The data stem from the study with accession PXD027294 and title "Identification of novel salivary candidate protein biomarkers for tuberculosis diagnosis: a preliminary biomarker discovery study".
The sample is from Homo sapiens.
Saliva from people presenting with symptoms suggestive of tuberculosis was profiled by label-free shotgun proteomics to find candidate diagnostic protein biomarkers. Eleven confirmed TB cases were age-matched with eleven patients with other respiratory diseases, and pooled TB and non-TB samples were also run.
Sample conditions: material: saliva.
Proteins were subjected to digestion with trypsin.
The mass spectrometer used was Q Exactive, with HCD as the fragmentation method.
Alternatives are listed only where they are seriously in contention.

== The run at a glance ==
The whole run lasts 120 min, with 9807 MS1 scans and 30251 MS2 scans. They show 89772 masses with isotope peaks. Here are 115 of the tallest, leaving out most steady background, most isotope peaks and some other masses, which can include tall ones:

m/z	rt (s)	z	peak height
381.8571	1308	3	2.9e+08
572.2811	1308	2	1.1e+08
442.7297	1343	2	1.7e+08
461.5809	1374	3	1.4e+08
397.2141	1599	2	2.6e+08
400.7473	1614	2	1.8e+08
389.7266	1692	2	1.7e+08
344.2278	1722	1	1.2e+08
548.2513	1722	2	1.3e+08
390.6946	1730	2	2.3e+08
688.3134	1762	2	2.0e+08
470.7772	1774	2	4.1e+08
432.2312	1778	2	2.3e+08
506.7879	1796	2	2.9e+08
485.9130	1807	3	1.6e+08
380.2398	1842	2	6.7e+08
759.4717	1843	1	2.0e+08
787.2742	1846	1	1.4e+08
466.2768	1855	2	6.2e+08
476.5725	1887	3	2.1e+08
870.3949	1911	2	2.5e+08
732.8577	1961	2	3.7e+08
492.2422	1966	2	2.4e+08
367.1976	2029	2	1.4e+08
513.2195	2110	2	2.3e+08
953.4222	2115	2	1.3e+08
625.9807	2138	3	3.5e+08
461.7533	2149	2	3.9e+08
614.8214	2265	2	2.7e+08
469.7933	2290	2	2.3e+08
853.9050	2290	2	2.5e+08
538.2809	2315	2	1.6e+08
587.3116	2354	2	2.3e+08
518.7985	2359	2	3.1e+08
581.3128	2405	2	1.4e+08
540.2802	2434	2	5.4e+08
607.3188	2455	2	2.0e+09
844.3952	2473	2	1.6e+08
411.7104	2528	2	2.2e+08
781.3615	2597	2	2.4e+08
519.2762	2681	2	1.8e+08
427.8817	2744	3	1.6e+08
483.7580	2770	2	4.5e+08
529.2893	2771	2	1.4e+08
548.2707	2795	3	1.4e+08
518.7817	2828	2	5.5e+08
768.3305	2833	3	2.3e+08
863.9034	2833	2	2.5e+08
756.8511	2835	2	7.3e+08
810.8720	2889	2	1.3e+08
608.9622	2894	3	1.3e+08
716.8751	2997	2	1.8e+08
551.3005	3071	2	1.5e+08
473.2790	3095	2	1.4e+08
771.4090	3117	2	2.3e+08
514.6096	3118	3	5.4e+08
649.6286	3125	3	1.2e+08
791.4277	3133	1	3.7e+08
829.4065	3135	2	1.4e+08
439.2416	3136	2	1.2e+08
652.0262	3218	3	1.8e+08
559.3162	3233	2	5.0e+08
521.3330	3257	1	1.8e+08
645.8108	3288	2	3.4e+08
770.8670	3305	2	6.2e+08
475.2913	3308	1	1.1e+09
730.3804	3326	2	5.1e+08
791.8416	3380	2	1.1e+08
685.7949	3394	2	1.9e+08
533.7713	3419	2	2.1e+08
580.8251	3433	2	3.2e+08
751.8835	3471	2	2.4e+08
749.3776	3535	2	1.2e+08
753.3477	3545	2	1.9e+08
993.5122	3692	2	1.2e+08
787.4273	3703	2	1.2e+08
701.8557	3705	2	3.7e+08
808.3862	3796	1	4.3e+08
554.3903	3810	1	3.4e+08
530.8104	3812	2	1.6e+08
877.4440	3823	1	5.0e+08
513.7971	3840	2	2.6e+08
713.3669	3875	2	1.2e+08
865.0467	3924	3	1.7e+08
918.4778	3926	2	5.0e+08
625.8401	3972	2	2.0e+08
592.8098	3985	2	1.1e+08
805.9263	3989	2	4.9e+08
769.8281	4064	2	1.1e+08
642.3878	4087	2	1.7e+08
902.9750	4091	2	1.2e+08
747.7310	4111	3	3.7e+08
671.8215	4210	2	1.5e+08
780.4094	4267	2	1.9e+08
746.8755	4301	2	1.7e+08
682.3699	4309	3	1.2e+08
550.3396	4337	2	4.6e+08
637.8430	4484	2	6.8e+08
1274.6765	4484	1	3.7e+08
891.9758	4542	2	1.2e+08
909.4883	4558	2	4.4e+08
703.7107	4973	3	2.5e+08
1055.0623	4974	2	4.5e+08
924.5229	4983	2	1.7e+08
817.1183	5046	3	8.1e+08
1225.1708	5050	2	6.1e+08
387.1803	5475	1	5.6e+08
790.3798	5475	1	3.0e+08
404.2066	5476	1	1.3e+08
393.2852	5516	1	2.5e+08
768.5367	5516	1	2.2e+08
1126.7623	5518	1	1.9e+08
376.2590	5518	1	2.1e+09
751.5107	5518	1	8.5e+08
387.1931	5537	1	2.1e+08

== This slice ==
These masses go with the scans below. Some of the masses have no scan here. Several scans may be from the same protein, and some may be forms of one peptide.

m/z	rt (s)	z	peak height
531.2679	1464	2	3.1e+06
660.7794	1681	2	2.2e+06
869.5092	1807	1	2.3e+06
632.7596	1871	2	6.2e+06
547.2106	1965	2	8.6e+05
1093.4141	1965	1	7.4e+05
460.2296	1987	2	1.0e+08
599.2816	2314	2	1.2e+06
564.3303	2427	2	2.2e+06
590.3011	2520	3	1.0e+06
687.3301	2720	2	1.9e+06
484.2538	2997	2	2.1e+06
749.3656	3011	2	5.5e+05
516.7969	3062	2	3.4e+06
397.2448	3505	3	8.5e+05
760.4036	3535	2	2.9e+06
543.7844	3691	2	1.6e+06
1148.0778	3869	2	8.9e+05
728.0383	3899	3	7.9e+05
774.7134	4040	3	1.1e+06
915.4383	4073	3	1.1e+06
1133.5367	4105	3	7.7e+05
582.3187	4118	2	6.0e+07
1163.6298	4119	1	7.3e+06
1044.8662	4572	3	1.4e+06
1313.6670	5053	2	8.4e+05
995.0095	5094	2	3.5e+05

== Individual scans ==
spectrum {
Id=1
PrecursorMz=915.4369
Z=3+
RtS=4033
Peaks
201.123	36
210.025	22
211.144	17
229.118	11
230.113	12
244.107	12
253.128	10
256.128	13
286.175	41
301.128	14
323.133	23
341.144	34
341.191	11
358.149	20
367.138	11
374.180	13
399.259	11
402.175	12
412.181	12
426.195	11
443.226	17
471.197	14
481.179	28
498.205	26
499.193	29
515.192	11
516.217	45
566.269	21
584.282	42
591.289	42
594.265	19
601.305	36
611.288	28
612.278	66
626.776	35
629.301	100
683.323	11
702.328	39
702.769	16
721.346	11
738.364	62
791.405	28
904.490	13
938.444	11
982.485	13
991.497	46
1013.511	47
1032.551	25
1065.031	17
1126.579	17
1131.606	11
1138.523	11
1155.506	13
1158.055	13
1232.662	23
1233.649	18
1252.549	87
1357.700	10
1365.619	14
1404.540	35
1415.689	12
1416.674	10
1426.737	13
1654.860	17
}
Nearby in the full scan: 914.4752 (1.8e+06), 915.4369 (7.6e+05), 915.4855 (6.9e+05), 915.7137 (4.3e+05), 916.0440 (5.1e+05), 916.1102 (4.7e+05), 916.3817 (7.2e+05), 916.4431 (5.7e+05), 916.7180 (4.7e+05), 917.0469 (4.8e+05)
Assignments: 591.289 = y5+ | 791.405 = y7+ | 904.490 = y8+ | 1032.551 = y9+ | 1131.606 = y10+ | 1232.662 = y11+ | 1426.737 = y13+ | 991.497 = y18++ | 1065.031 = y19++ | 1158.055 = y21++ | 982.485 = y18-H2O++ | 341.144 = b3-H2O+ | 412.181 = b4-H2O+
Plausible peptides:
#1 ETQAGEFPMVNNGHTVQISLPSTMR, probability 90%
Protein: Carbonic anhydrase 6 (CA6, P23280)

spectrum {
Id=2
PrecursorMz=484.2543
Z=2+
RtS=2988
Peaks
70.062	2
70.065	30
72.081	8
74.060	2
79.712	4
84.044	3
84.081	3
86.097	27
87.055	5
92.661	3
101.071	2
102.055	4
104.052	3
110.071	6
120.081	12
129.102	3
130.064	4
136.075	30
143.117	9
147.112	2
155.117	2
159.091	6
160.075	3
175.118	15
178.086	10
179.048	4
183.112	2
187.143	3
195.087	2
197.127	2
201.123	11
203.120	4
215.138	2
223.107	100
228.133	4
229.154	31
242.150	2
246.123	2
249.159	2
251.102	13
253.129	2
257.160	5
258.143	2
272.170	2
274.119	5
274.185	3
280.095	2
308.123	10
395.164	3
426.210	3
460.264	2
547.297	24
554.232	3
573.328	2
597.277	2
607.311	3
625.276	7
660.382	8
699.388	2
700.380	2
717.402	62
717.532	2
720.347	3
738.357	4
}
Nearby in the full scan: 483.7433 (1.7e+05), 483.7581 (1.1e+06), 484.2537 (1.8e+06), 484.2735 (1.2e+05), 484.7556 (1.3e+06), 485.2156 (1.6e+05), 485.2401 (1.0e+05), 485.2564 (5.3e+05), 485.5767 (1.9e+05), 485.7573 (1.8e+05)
Assignments: 175.118 = y1+ | 274.185 = y2+ | 460.264 = y3+ | 547.297 = y4+ | 660.382 = y5+ | 717.402 = y6+ | 251.102 = b2+ | 308.123 = b3+ | 257.160 = y2-NH3+ | 699.388 = y6-H2O+ | 700.380 = y6-NH3+ | 223.107 = a2+ | 183.112 = int. IS-H2O | 201.123 = int. IS | 246.123 = int. SW-CO | 258.143 = int. GIS | 274.119 = int. SW | 72.081 = imm(V) | 86.097 = imm(L/I) | 136.075 = imm(Y) | 159.091 = imm(W)
Plausible peptides:
#1 SYGISWVR, probability 99%
Protein: Immunoglobulin heavy variable 1-18 (IGHV1-18, A0A0C4DH31)

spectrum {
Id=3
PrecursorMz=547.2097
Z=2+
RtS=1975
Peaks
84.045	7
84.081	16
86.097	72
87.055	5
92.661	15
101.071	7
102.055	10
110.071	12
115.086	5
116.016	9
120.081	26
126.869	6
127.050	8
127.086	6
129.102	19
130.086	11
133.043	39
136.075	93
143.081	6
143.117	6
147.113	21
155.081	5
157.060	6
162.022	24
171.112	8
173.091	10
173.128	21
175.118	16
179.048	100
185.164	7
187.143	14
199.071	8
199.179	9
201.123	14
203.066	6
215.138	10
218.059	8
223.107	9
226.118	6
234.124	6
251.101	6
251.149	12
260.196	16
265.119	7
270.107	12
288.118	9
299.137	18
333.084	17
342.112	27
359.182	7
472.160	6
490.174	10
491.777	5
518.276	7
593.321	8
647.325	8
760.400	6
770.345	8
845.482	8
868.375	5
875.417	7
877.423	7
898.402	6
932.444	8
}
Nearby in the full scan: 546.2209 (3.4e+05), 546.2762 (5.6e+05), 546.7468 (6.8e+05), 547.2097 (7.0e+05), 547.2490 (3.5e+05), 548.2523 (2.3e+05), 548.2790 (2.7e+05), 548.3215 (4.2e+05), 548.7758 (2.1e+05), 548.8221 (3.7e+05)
Assignments: 179.048 = y1+ | 342.112 = y2+ | 203.066 = b2+ | 490.174 = b5+ | 472.160 = b5-H2O+ | 270.107 = int. DTA-H2O | 288.118 = int. DTA | 133.043 = imm(C(cam)) | 136.075 = imm(Y)
Plausible peptides:
#1 SDDTAVYYC(+57.02), probability 98%
Protein: Immunoglobulin heavy variable 1-18 (IGHV1-18, A0A0C4DH31) (or a close relative)

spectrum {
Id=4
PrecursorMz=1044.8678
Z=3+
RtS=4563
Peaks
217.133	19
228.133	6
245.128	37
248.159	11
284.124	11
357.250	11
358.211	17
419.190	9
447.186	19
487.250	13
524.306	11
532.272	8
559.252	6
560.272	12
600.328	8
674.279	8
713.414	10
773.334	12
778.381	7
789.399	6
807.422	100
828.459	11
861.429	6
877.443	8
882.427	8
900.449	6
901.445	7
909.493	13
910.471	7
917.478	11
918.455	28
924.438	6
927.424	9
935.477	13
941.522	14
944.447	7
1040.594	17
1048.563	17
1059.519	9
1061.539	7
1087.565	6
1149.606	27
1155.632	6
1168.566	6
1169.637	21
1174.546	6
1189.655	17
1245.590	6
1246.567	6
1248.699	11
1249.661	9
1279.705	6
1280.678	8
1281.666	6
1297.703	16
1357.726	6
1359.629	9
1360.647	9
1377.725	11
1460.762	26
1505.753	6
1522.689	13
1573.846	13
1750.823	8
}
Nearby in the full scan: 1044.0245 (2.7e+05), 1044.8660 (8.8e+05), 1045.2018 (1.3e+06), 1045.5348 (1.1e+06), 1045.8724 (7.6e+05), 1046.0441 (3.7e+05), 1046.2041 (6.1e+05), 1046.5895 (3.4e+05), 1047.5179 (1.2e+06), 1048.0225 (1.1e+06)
Assignments: 248.159 = y2+ | 524.306 = y4+ | 807.422 = y7+ | 935.477 = y8+ | 1048.563 = y9+ | 1149.606 = y10+ | 1248.699 = y11+ | 1377.725 = y12+ | 559.252 = b5+ | 674.279 = b6+ | 773.334 = b7+ | 944.447 = b8+ | 789.399 = y7-H2O+ | 917.478 = y8-H2O+ | 918.455 = y8-NH3+ | 927.424 = b8-NH3+ | 1168.566 = b11-NH3+ | 1280.678 = b12-H2O+ | 1281.666 = b12-NH3+ | 228.133 = int. LGG | 284.124 = int. PGE | 447.186 = int. PGEY | 560.272 = int. PGEYI
Plausible peptides:
#1 LGDSWDVK(+43.01)LGALGGNTQEVTLQPGEYITK, probability 40%
#2 something else, probability 60%
Protein: Pancreatic adenocarcinoma up-regulated factor (ZG16B, Q96DA0), if the peptide is right

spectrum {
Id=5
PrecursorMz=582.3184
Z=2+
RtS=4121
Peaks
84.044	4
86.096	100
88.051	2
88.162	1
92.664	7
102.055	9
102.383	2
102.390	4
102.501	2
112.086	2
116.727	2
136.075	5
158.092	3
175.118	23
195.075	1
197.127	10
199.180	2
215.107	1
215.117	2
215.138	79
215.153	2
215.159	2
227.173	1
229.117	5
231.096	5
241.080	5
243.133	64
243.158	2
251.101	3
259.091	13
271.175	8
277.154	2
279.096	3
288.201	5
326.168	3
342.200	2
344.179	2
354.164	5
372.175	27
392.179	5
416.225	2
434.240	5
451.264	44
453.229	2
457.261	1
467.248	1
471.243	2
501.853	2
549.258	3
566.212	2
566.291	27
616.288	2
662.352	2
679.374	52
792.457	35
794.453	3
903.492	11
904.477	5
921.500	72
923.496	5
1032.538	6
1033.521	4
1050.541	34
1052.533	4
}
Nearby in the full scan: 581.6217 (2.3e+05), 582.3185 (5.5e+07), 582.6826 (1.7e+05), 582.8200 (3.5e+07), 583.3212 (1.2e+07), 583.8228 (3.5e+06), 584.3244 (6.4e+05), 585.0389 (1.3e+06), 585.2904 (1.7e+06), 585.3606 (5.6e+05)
Assignments: 175.118 = y1+ | 288.201 = y2+ | 451.264 = y3+ | 566.291 = y4+ | 679.374 = y5+ | 792.457 = y6+ | 921.500 = y7+ | 1050.541 = y8+ | 243.133 = b2+ | 372.175 = b3+ | 158.092 = y1-NH3+ | 271.175 = y2-NH3+ | 434.240 = y3-NH3+ | 549.258 = y4-NH3+ | 662.352 = y5-NH3+ | 903.492 = y7-H2O+ | 904.477 = y7-NH3+ | 1032.538 = y8-H2O+ | 1033.521 = y8-NH3+ | 354.164 = b3-H2O+ | 467.248 = b4-H2O+ | 215.138 = a2+ | 344.179 = a3+ | 199.180 = int. IL-CO | 227.173 = int. IL | 229.117 = int. LD | 231.096 = int. EE-CO | 241.080 = int. EE-H2O | 251.101 = int. DY-CO | 259.091 = int. EE | 277.154 = int. YL | 279.096 = int. DY | 342.200 = int. ILD | 392.179 = int. LDY | 471.243 = int. EILD | 84.044 = imm(E-H2O) | 86.096 = imm(L/I) | 102.055 = imm(E) | 112.086 = imm(R-NH3) | 136.075 = imm(Y)
Plausible peptides:
#1 IEEILDYLR, probability 99%
Protein: Carbonic anhydrase 6 (CA6, P23280)

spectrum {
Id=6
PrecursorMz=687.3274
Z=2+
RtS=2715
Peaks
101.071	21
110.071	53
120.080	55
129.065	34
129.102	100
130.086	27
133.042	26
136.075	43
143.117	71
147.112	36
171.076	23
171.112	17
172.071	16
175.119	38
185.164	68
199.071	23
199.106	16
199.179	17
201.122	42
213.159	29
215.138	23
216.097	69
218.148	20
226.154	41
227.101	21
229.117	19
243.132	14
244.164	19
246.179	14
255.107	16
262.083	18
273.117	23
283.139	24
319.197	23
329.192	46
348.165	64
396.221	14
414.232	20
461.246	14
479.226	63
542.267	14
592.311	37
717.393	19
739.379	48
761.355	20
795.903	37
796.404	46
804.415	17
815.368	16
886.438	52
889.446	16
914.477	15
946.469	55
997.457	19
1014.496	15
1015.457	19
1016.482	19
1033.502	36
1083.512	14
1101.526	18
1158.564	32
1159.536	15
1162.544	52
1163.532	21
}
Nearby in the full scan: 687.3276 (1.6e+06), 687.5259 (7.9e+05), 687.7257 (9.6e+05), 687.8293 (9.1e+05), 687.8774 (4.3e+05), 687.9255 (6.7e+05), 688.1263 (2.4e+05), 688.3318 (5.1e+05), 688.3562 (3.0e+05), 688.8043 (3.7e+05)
Assignments: 147.112 = y1+ | 218.148 = y2+ | 319.197 = y3+ | 479.226 = y4+ | 592.311 = y5+ | 739.379 = y6+ | 886.438 = y7+ | 1014.496 = y8+ | 1101.526 = y9+ | 1158.564 = y10+ | 216.097 = b2+ | 273.117 = b3+ | 129.102 = y1-H2O+ | 130.086 = y1-NH3+ | 201.122 = y2-NH3+ | 1083.512 = y9-H2O+ | 542.267 = y9-H2O++ | 199.071 = b2-NH3+ | 255.107 = b3-H2O+ | 101.071 = imm(Q) | 120.080 = imm(F) | 133.042 = imm(C(cam))
Plausible peptides:
#1 TNGSQFFIC(+57.02)TAK, probability 99%
Protein: Peptidyl-prolyl cis-trans isomerase A (PPIA, P62937) (or a close relative)

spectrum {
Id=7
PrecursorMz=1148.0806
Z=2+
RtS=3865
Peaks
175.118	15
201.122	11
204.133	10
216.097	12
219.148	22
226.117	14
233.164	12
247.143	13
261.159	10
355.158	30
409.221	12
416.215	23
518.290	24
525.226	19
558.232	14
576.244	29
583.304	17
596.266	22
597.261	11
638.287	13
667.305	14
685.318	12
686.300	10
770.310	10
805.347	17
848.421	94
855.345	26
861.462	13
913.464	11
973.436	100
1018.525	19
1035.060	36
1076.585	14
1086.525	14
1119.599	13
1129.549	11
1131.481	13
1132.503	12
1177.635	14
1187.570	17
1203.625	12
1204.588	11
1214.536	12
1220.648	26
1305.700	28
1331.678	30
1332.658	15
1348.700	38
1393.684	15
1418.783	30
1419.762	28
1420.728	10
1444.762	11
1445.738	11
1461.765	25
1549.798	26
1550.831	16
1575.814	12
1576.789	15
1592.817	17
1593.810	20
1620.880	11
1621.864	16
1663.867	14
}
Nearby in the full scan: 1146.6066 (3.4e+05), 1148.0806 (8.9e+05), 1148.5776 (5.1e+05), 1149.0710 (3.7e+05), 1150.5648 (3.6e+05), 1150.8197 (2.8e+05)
Assignments: 175.118 = y1+ | 518.290 = y4+ | 861.462 = y7+ | 1119.599 = y9+ | 1220.648 = y10+ | 1348.700 = y11+ | 1461.765 = y12+ | 1592.817 = y13+ | 1663.867 = y14+ | 1203.625 = y10-NH3+ | 1331.678 = y11-NH3+ | 1444.762 = y12-NH3+ | 1575.814 = y13-NH3+ | 685.318 = b7-H2O+ | 686.300 = b7-NH3+ | 201.122 = a2+ | 1593.810 = y13+ 13C
Plausible peptides:
#1 EVSTNTAMIQTSK(+43.01)TEITELR, probability 30%
#2 something else, probability 70%
Protein: Keratin, type I cytoskeletal 13 (KRT13, P13646) (or a close relative), a common contaminant, if the peptide is right

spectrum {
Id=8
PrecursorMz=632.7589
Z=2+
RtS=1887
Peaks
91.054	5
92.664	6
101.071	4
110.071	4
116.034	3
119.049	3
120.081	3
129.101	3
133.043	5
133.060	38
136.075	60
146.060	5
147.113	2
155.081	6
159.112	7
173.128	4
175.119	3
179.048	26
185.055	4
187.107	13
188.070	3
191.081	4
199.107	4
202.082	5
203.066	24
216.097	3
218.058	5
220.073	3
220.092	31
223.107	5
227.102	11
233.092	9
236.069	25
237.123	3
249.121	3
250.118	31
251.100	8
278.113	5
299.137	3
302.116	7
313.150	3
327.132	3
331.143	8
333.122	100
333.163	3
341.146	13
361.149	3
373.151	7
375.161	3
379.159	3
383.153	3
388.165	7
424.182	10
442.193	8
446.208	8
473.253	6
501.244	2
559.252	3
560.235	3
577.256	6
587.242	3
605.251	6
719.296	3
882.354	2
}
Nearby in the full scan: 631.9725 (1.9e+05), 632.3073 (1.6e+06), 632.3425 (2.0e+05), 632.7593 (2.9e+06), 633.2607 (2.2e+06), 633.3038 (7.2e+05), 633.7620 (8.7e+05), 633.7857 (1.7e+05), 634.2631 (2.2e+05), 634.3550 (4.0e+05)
Assignments: 133.060 = y1+ | 220.092 = y2+ | 383.153 = y3+ | 278.113 = b2+ | 375.161 = b3+ | 719.296 = b6+ | 882.354 = b7+ | 116.034 = y1-NH3+ | 202.082 = y2-H2O+ | 203.066 = y2-NH3+ | 250.118 = a2+ | 341.146 = int. PEN | 361.149 = int. NTY-H2O | 379.159 = int. NTY | 442.193 = int. PENT | 605.251 = int. PENTY | 136.075 = imm(Y)
Plausible peptides:
#1 NYPENTYYSN, probability 95%
Protein: Carbonic anhydrase 6 (CA6, P23280)

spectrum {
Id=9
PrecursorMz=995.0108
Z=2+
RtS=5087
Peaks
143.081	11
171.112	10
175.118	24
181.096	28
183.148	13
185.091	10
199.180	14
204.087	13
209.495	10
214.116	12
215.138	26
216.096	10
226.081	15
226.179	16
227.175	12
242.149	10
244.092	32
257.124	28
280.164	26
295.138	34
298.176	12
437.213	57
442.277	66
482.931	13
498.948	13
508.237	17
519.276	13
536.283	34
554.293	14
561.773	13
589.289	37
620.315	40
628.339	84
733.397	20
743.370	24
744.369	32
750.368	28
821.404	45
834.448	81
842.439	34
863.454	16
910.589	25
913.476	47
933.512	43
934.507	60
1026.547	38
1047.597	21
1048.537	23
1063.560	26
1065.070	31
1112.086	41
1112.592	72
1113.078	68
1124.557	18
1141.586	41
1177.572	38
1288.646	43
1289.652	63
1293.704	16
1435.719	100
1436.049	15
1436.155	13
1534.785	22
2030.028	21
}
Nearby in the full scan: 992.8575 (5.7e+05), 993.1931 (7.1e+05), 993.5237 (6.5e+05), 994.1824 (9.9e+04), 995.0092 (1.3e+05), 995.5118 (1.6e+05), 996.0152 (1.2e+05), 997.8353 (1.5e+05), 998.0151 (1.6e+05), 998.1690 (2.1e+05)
Assignments: 175.118 = y1+ | 442.277 = y4+ | 628.339 = y6+ | 743.370 = y7+ | 842.439 = y8+ | 913.476 = y9+ | 1026.547 = y10+ | 1141.586 = y11+ | 1288.646 = y12+ | 1435.719 = y13+ | 1534.785 = y14+ | 143.081 = b1+ | 257.124 = b2+ | 554.293 = b5+ | 1124.557 = y11-NH3+ | 437.213 = b4-H2O+ | 536.283 = b5-H2O+ | 280.164 = int. PTV-H2O | 298.176 = int. PTV | 1289.652 = y12+ 13C
Plausible peptides:
#1 (+43.01)-VNPTVFFDIAVDGEPLGR, probability 85%
#2 something else, probability 15%
Protein: Peptidyl-prolyl cis-trans isomerase A (PPIA, P62937)

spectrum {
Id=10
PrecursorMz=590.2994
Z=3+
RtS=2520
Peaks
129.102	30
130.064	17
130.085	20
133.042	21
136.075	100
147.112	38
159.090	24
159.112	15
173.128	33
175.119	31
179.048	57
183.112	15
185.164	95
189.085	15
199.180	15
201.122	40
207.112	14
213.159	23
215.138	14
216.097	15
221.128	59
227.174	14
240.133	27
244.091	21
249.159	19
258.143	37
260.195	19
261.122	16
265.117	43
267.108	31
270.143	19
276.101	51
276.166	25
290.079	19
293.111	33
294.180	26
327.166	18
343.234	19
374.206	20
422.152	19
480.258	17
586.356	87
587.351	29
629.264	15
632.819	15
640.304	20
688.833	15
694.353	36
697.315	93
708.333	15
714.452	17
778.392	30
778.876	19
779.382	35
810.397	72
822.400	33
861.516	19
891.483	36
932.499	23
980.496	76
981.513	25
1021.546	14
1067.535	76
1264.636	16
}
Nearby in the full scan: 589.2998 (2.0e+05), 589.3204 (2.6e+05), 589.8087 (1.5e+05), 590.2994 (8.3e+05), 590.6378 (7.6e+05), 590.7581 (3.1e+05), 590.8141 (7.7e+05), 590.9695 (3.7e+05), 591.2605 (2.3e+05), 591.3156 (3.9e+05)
Assignments: 147.112 = y1+ | 260.195 = y2+ | 586.356 = y5+ | 714.452 = y6+ | 861.516 = y7+ | 1021.546 = y8+ | 1264.636 = y10+ | 632.819 = y10++ | 778.876 = y12++ | 213.159 = b2+ | 129.102 = y1-H2O+ | 130.085 = y1-NH3+ | 343.234 = y3-H2O+ | 688.833 = y11-NH3++ | 185.164 = a2+ | 327.166 = int. PQT | 422.152 = int. YEE | 133.042 = imm(C(cam)) | 136.075 = imm(Y) | 779.382 = y12++ 13C
Plausible peptides:
#1 VIYEENC(+57.02)FKPQTIK, probability 90%
Protein: ERO1-like protein alpha (ERO1A, Q96HE7)

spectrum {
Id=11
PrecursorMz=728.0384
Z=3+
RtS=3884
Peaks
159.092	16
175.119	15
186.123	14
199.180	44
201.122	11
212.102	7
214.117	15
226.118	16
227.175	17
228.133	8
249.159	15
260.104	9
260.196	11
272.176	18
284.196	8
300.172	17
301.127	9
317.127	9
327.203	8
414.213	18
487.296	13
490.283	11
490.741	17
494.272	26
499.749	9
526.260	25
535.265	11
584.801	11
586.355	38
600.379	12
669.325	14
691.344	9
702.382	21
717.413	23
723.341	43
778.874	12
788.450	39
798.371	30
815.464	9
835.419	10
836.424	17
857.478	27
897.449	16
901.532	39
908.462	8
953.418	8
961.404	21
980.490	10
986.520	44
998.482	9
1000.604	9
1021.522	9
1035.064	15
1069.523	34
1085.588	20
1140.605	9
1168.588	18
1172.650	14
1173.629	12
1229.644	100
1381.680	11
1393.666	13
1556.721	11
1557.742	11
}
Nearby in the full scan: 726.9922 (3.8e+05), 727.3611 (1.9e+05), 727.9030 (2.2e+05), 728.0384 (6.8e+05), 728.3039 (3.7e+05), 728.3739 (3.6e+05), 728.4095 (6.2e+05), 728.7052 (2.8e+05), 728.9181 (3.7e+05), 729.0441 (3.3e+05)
Relative to scan 10, this peptide measures about 413.22 Da heavier. Recurring here: scan 10's y2+, y5+ and y12++.
Assignments: 260.196 = y2+ | 586.355 = y5+ | 1393.666 = y11+ | 1556.721 = y12+ | 778.874 = y12++ | 835.419 = y13++ | 300.172 = b2+ | 414.213 = b3+ | 272.176 = a2+ | 159.092 = imm(W)
Plausible peptides:
#1 IWNVIYEENC(+57.02)FKPQTIK, probability 90%
Protein: ERO1-like protein alpha (ERO1A, Q96HE7)

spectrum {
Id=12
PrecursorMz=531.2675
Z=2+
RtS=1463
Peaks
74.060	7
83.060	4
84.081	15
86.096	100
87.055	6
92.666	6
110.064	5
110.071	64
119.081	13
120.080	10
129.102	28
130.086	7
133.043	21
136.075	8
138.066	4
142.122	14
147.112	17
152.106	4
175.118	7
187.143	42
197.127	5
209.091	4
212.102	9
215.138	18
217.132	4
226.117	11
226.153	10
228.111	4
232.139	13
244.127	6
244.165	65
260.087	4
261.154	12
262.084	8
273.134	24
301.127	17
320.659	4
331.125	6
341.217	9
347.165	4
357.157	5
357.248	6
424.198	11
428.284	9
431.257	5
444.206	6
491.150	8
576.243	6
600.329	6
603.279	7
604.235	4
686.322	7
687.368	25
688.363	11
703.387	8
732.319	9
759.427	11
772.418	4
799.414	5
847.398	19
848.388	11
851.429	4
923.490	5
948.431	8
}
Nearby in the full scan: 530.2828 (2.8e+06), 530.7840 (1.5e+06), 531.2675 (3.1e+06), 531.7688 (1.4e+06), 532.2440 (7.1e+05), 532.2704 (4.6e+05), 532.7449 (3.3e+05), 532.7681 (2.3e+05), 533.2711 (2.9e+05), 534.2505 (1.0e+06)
Assignments: 147.112 = y1+ | 244.165 = y2+ | 357.248 = y3+ | 428.284 = y4+ | 600.329 = y6+ | 687.368 = y7+ | 847.398 = y8+ | 424.198 = y8++ | 948.431 = y9+ | 215.138 = b2+ | 129.102 = y1-H2O+ | 130.086 = y1-NH3+ | 226.153 = y2-H2O+ | 197.127 = b2-H2O+ | 357.157 = b3-H2O+ | 187.143 = a2+ | 260.087 = int. SGD | 262.084 = int. TC(+57.02) | 331.125 = int. SGDA | 74.060 = imm(T) | 84.081 = imm(K-NH3) | 86.096 = imm(L/I) | 133.043 = imm(C(cam))
Plausible peptides:
#1 ITC(+57.02)SGDALPK, probability 99%
Protein: Immunoglobulin lambda variable 3-10 (IGLV3-10, A0A075B6K4) (or a close relative)

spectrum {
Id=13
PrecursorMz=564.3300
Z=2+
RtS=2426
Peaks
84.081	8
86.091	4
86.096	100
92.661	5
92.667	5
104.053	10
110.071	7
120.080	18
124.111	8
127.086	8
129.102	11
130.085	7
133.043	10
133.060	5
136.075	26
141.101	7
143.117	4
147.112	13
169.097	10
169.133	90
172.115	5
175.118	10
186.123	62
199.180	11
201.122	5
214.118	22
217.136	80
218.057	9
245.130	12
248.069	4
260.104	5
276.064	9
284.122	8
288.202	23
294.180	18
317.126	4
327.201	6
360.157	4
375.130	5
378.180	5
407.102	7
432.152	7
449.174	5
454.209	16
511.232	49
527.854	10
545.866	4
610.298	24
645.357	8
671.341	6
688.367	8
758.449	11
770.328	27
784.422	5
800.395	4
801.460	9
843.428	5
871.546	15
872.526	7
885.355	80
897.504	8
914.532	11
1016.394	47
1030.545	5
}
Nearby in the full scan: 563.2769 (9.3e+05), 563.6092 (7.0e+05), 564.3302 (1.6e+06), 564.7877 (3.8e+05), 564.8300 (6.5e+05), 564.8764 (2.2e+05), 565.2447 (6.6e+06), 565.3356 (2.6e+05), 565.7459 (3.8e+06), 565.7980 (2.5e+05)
Assignments: 175.118 = y1+ | 288.202 = y2+ | 688.367 = y5+ | 801.460 = y6+ | 914.532 = y7+ | 214.118 = b2+ | 327.201 = b3+ | 671.341 = y5-NH3+ | 784.422 = y6-NH3+ | 897.504 = y7-NH3+ | 186.123 = a2+ | 86.096 = imm(L/I)
Plausible peptides:
#1 NVLINK(+43.01)DIR, probability 65%
#2 something else, probability 35%
Protein: Calreticulin (CALR, P27797), if the peptide is right

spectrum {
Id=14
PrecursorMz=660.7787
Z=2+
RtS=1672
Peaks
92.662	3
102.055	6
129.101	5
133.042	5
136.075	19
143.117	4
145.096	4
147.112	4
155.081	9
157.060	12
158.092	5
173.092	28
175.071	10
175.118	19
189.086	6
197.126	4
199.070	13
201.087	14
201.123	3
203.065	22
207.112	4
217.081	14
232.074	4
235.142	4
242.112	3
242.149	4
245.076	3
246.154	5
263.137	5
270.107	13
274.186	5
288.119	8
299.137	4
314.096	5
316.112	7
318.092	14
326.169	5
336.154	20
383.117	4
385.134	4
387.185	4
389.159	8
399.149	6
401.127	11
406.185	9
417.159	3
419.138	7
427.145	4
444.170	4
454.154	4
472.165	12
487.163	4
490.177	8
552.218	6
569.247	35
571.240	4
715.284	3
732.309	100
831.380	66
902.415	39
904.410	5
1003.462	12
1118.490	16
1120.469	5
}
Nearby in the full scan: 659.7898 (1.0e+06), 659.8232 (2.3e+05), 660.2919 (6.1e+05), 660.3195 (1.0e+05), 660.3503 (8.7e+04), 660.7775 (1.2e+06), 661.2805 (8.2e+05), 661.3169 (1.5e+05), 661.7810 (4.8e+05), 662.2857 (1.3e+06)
Relative to scan 3, this peptide measures about 227.14 Da heavier. The peaks in common include scan 3's b2+ and b5+. Shifted by that mass: scan 3's y1+ to 406.185 (y3+ here), y2+ to 569.247 (y4+ here).
Assignments: 175.118 = y1+ | 246.154 = y2+ | 406.185 = y3+ | 569.247 = y4+ | 732.309 = y5+ | 831.380 = y6+ | 902.415 = y7+ | 1003.462 = y8+ | 1118.490 = y9+ | 203.065 = b2+ | 318.092 = b3+ | 419.138 = b4+ | 490.177 = b5+ | 158.092 = y1-NH3+ | 389.159 = y3-NH3+ | 552.218 = y4-NH3+ | 715.284 = y5-NH3+ | 401.127 = b4-H2O+ | 472.165 = b5-H2O+ | 175.071 = a2+ | 145.096 = int. TA-CO | 155.081 = int. TA-H2O | 173.092 = int. TA | 189.086 = int. DT-CO | 199.070 = int. DT-H2O | 217.081 = int. DT | 232.074 = int. C(+57.02)A | 235.142 = int. VY-CO | 263.137 = int. VY | 270.107 = int. DTA-H2O | 288.119 = int. DTA | 387.185 = int. DTAV | 487.163 = int. YYC(+57.02) | 133.042 = imm(C(cam)) | 136.075 = imm(Y)
Plausible peptides:
#1 SDDTAVYYC(+57.02)AR, probability 99%
Protein: Immunoglobulin heavy variable 1-18 (IGHV1-18, A0A0C4DH31) (or a close relative)

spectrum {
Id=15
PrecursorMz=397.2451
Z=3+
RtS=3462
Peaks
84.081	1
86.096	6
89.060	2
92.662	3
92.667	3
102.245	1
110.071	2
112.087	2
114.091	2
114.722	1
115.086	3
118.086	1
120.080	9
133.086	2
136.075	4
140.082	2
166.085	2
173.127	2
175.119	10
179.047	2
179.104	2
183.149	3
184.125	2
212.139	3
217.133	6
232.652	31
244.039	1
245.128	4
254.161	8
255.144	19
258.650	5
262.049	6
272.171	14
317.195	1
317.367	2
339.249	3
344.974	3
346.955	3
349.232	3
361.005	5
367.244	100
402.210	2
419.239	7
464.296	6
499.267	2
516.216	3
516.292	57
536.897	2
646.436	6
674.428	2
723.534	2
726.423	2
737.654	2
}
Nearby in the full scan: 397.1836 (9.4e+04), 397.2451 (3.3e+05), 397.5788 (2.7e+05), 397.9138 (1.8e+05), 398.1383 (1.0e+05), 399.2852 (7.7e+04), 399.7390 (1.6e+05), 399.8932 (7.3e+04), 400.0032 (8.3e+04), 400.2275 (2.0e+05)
Assignments: 175.119 = y1+ | 272.171 = y2+ | 726.423 = y7+ | 367.244 = b3+ | 184.125 = b3++ | 464.296 = b4+ | 232.652 = b4++ | 254.161 = y2-H2O+ | 255.144 = y2-NH3+ | 349.232 = b3-H2O+ | 183.149 = a2+ | 339.249 = a3+ | 84.081 = imm(K-NH3) | 86.096 = imm(L/I) | 112.087 = imm(R-NH3)
Plausible peptides:
#1 LPRPKAPASPR, probability 40%
#2 something else, probability 60%
Protein: Zinc finger and SCAN domain-containing protein 1 (ZSCAN1, Q8NBB4), if the peptide is right

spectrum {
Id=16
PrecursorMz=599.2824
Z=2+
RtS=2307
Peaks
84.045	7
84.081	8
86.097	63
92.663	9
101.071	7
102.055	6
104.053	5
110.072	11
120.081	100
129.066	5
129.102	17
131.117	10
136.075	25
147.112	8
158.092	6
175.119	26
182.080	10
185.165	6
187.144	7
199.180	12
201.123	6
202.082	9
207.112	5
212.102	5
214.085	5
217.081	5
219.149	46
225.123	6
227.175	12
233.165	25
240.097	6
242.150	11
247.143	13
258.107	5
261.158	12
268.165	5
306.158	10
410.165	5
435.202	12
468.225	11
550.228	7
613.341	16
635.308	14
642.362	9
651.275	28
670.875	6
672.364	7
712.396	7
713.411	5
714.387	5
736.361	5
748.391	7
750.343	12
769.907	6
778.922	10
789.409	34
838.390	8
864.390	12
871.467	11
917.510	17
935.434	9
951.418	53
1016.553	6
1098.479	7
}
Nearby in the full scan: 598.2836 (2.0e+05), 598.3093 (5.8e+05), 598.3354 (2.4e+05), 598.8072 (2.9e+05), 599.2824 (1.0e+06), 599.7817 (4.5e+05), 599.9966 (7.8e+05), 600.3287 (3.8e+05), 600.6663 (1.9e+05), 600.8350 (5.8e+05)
Assignments: 175.119 = y1+ | 306.158 = y2+ | 435.202 = y3+ | 550.228 = y4+ | 651.275 = y5+ | 750.343 = y6+ | 864.390 = y7+ | 951.418 = y8+ | 1098.479 = y9+ | 247.143 = b2+ | 158.092 = y1-NH3+ | 219.149 = a2+ | 84.045 = imm(E-H2O) | 102.055 = imm(E) | 104.053 = imm(M) | 120.081 = imm(F)
Plausible peptides:
#1 VFSNVTDEMR, probability 99%
Protein: Aldehyde dehydrogenase 1A1 (ALDH1A1, P00352)

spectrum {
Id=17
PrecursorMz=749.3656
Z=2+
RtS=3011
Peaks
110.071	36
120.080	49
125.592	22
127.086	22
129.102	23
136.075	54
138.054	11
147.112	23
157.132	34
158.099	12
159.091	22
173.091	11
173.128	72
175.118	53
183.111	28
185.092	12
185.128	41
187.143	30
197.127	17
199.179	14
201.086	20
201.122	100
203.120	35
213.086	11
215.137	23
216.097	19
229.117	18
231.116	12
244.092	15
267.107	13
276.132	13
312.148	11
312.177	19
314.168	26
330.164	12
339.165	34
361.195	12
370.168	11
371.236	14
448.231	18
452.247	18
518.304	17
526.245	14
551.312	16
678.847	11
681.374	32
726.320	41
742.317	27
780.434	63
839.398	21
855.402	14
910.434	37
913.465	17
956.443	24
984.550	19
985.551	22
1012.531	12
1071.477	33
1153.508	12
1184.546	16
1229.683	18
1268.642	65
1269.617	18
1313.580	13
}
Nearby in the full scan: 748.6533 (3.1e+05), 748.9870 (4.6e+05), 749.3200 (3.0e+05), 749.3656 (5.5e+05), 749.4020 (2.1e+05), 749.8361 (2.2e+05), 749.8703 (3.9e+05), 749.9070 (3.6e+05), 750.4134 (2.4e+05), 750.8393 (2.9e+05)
Assignments: 147.112 = y1+ | 526.245 = y4+ | 742.317 = y6+ | 855.402 = y7+ | 956.443 = y8+ | 1071.477 = y9+ | 1184.546 = y10+ | 1313.580 = y11+ | 185.128 = b2+ | 314.168 = b3+ | 129.102 = y1-H2O+ | 157.132 = a2+ | 136.075 = imm(Y)
Plausible peptides:
#1 IAELDTLSEESYK, probability 99%
Protein: 14-3-3 protein zeta/delta (YWHAZ, P63104) (or a close relative)

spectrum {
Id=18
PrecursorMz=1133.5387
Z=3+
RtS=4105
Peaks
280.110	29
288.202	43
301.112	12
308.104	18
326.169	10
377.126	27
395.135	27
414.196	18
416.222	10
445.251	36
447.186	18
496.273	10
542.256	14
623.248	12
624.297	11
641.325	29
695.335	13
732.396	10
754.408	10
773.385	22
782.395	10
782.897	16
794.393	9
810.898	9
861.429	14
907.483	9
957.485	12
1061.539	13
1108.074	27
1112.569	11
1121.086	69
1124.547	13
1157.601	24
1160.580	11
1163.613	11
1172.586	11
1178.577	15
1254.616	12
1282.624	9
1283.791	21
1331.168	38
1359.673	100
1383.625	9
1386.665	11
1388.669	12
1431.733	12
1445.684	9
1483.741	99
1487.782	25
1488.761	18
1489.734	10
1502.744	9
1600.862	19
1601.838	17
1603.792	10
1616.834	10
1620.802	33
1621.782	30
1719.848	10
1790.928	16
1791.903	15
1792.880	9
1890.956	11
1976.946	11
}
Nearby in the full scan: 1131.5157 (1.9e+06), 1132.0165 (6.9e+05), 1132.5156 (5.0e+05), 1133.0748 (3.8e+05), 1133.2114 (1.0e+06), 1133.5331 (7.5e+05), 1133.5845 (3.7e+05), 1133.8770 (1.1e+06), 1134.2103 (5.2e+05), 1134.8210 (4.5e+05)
Assignments: 445.251 = y4+ | 773.385 = y8+ | 1157.601 = y12+ | 1386.665 = y15+ | 1483.741 = y16+ | 1620.802 = y17+ | 810.898 = y17++ | 1719.848 = y18+ | 1790.928 = y19+ | 1108.074 = y23++ | 1172.586 = y24++ | 1282.624 = y26++ | 1331.168 = y27++ | 1388.669 = y28++ | 1502.744 = y30++ | 308.104 = b2+ | 395.135 = b3+ | 623.248 = b5+ | 542.256 = y5-H2O+ | 641.325 = y6-H2O+ | 1254.616 = y13-H2O+ | 1603.792 = y17-NH3+ | 1163.613 = y24-H2O++ | 377.126 = b3-H2O+ | 280.110 = a2+ | 326.169 = int. PEV | 447.186 = int. PGYE | 496.273 = int. PEVVA
Plausible peptides:
#1 C(+57.02)FSIDN(+0.98)PGYEPEVVAVHPGGDTVAIGGVDGNVR, probability 60%
#2 C(+57.02)FSIDNPGYEPEVVAVHPGGDTVAIGGVDGNVR at M+1, probability 25%
Protein: WD repeat-containing protein 1 (WDR1, O75083)

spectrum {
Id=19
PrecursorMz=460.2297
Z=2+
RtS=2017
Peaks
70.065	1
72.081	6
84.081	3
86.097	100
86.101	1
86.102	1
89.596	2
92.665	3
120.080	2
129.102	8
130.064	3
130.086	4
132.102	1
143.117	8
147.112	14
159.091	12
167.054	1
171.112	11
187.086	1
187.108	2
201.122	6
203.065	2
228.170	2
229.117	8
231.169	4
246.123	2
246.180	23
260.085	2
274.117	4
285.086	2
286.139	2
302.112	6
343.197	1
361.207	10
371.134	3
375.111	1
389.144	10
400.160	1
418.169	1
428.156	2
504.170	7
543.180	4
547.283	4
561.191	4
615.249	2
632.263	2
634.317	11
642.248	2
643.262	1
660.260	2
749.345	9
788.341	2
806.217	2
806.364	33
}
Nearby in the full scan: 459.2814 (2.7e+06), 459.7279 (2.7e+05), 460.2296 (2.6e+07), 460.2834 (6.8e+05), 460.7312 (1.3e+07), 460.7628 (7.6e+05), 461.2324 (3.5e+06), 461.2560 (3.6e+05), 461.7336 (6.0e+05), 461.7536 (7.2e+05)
Assignments: 147.112 = y1+ | 246.180 = y2+ | 361.207 = y3+ | 547.283 = y4+ | 634.317 = y5+ | 749.345 = y6+ | 806.364 = y7+ | 171.112 = b2+ | 286.139 = b3+ | 129.102 = y1-H2O+ | 130.086 = y1-NH3+ | 228.170 = y2-H2O+ | 343.197 = y3-H2O+ | 143.117 = a2+ | 203.065 = int. DS | 246.123 = int. SW-CO | 260.085 = int. GDS | 274.117 = int. SW | 302.112 = int. WD | 371.134 = int. DSW-H2O | 389.144 = int. DSW | 504.170 = int. DSWD | 72.081 = imm(V) | 84.081 = imm(K-NH3) | 86.097 = imm(L/I) | 159.091 = imm(W)
Plausible peptides:
#1 LGDSWDVK, probability 99%
Protein: Pancreatic adenocarcinoma up-regulated factor (ZG16B, Q96DA0)

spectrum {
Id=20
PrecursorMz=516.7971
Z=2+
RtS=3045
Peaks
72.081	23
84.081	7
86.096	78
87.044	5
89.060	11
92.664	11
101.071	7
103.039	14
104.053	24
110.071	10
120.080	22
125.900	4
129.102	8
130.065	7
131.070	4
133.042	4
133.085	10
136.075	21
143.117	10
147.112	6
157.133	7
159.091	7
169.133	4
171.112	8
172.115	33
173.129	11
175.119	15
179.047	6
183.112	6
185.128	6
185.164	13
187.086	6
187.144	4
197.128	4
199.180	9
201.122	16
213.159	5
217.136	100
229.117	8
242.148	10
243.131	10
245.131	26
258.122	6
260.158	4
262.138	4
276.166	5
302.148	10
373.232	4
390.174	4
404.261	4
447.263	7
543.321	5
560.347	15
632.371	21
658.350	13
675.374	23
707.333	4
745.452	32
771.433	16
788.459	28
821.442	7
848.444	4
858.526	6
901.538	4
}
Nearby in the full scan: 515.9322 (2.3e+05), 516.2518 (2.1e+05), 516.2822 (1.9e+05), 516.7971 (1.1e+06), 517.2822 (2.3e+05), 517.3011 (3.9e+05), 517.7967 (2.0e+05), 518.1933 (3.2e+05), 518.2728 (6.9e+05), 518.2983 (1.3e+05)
Assignments: 175.119 = y1+ | 276.166 = y2+ | 447.263 = y3+ | 560.347 = y4+ | 675.374 = y5+ | 788.459 = y6+ | 901.538 = y7+ | 245.131 = b2+ | 543.321 = y4-NH3+ | 658.350 = y5-NH3+ | 771.433 = y6-NH3+ | 217.136 = a2+ | 201.122 = int. LD-CO | 229.117 = int. LD | 86.096 = imm(L/I) | 104.053 = imm(M)
Plausible peptides:
#1 MLLDIK(+43.01)TR, probability 90%
Protein: Keratin, type I cytoskeletal 13 (KRT13, P13646) (or a close relative), a common contaminant

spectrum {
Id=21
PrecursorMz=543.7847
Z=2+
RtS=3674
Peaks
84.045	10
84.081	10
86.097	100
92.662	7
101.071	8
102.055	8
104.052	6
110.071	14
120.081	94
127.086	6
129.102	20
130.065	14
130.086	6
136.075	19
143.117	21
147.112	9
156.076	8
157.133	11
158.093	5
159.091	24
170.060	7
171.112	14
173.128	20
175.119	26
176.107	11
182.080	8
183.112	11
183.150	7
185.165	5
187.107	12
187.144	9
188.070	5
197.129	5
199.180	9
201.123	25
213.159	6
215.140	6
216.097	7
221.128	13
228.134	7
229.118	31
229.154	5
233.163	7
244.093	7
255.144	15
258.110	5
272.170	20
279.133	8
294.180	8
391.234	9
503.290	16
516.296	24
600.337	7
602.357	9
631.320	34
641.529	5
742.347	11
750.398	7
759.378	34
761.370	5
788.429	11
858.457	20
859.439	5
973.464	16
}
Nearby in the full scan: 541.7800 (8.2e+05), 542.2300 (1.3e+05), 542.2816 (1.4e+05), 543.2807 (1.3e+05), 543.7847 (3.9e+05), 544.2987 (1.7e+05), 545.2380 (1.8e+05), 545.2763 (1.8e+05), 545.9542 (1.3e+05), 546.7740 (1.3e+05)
Assignments: 175.119 = y1+ | 272.170 = y2+ | 516.296 = y4+ | 631.320 = y5+ | 759.378 = y6+ | 858.457 = y7+ | 973.464 = y8+ | 229.118 = b2+ | 158.093 = y1-NH3+ | 255.144 = y2-NH3+ | 742.347 = y6-NH3+ | 201.123 = a2+ | 84.045 = imm(Q-NH3) | 86.097 = imm(L/I) | 101.071 = imm(Q) | 104.052 = imm(M)
Plausible peptides:
#1 LDVQDMLPR, probability 99%
Protein: Carbonic anhydrase 6 (CA6, P23280)

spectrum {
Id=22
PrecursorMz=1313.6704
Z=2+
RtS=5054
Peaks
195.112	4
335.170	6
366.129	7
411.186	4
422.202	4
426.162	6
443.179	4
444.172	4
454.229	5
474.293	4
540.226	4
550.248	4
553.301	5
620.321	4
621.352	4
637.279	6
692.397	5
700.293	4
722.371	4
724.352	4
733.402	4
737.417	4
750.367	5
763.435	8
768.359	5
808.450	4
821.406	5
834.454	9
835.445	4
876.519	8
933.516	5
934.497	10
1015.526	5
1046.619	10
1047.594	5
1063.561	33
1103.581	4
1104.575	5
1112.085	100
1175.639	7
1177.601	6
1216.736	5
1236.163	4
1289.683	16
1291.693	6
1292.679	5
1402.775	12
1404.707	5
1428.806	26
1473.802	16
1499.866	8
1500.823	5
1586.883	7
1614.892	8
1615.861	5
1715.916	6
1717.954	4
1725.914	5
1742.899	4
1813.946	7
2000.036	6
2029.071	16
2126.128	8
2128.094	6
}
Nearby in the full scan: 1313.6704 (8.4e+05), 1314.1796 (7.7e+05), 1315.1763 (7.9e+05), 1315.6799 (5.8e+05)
Assignments: 474.293 = y4+ | 621.352 = y5+ | 692.397 = y6+ | 763.435 = y7+ | 876.519 = y8+ | 1046.619 = y10+ | 1216.736 = y12+ | 1428.806 = y14+ | 1499.866 = y15+ | 1614.892 = y16+ | 1742.899 = y17+ | 1813.946 = y18+ | 335.170 = b2+ | 422.202 = b3+ | 700.293 = b5+ | 1725.914 = y17-NH3+ | 366.129 = int. SYD | 454.229 = int. PDGLA | 553.301 = int. PDGLAV
Plausible peptides:
#1 YK(+43.01)SYDIAQDAPDGLAVLAAFVEVK, probability 90%
Protein: Carbonic anhydrase 6 (CA6, P23280)

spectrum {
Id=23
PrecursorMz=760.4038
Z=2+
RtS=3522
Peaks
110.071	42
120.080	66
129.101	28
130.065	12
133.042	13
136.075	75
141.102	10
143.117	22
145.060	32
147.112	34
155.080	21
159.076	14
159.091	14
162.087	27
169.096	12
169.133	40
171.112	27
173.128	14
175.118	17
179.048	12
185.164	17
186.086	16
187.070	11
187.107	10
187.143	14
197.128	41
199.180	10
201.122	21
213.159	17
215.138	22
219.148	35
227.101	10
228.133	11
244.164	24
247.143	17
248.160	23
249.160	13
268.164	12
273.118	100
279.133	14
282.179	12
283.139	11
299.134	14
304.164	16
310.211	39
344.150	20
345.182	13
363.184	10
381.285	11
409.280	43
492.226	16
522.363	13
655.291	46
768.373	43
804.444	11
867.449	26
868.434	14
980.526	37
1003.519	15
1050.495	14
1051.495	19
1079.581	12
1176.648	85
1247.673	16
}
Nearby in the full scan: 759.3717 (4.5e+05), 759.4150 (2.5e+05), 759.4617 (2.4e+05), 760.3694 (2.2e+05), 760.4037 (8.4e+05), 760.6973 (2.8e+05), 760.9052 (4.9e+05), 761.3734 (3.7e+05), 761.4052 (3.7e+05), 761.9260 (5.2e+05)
Assignments: no ion series assigned
Plausible peptides: not identified

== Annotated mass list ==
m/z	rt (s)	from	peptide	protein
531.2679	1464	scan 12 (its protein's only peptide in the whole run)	ITC(+57.02)SGDALPK	IGLV3-10 (or a close relative) (rests on one peptide)
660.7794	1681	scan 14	SDDTAVYYC(+57.02)AR	IGHV1-18 (or a close relative)
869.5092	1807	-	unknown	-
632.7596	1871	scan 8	NYPENTYYSN	CA6
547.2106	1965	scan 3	SDDTAVYYC(+57.02)	IGHV1-18 (or a close relative)
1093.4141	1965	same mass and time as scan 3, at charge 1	SDDTAVYYC(+57.02)	IGHV1-18 (or a close relative)
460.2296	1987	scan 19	LGDSWDVK	ZG16B
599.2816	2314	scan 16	VFSNVTDEMR	ALDH1A1
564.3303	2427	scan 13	NVLINK(+43.01)DIR (uncertain)	CALR, if the peptide is right
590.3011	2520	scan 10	VIYEENC(+57.02)FKPQTIK	ERO1A
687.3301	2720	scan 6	TNGSQFFIC(+57.02)TAK	PPIA (or a close relative)
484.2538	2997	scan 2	SYGISWVR	IGHV1-18
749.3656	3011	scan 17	IAELDTLSEESYK	YWHAZ (or a close relative)
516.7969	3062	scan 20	MLLDIK(+43.01)TR	KRT13 (or a close relative), a contaminant
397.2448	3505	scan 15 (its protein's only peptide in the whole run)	LPRPKAPASPR (only a guess)	ZSCAN1, if the peptide is right (rests on one peptide)
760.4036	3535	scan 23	unknown	-
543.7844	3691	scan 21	LDVQDMLPR	CA6
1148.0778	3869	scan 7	EVSTNTAMIQTSK(+43.01)TEITELR (only a guess)	KRT13 (or a close relative), a contaminant, if the peptide is right
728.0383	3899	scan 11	IWNVIYEENC(+57.02)FKPQTIK	ERO1A
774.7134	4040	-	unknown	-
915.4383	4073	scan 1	ETQAGEFPMVNNGHTVQISLPSTMR	CA6
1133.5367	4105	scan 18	C(+57.02)FSIDN(+0.98)PGYEPEVVAVHPGGDTVAIGGVDGNVR (uncertain)	WDR1
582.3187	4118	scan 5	IEEILDYLR	CA6
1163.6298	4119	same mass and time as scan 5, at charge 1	IEEILDYLR	CA6
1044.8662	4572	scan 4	LGDSWDVK(+43.01)LGALGGNTQEVTLQPGEYITK (only a guess)	ZG16B, if the peptide is right
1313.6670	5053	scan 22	YK(+43.01)SYDIAQDAPDGLAVLAAFVEVK	CA6
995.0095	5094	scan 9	(+43.01)-VNPTVFFDIAVDGEPLGR	PPIA

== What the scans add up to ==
- Scans 1, 5, 8, 21 and 22: 5 peptides of Carbonic anhydrase 6 (CA6, P23280). These scans cover residues 72-96, 146-179, 199-207 and 296-304 of its 308 residues.
- Scans 2, 3 and 14: 3 peptides of Immunoglobulin heavy variable 1-18 (IGHV1-18, A0A0C4DH31). These scans cover residues 50-57 and 107-117 of its 117 residues. 2 of the peptides could also come from a close relative.
- Scans 6 and 9: 2 peptides of Peptidyl-prolyl cis-trans isomerase A (PPIA, P62937). These scans cover residues 2-19 and 107-118 of its 165 residues. 1 of the peptides could also come from a close relative.
- Scans 10 and 11: 2 peptides of ERO1-like protein alpha (ERO1A, Q96HE7). These scans cover residues 199-215 of its 468 residues.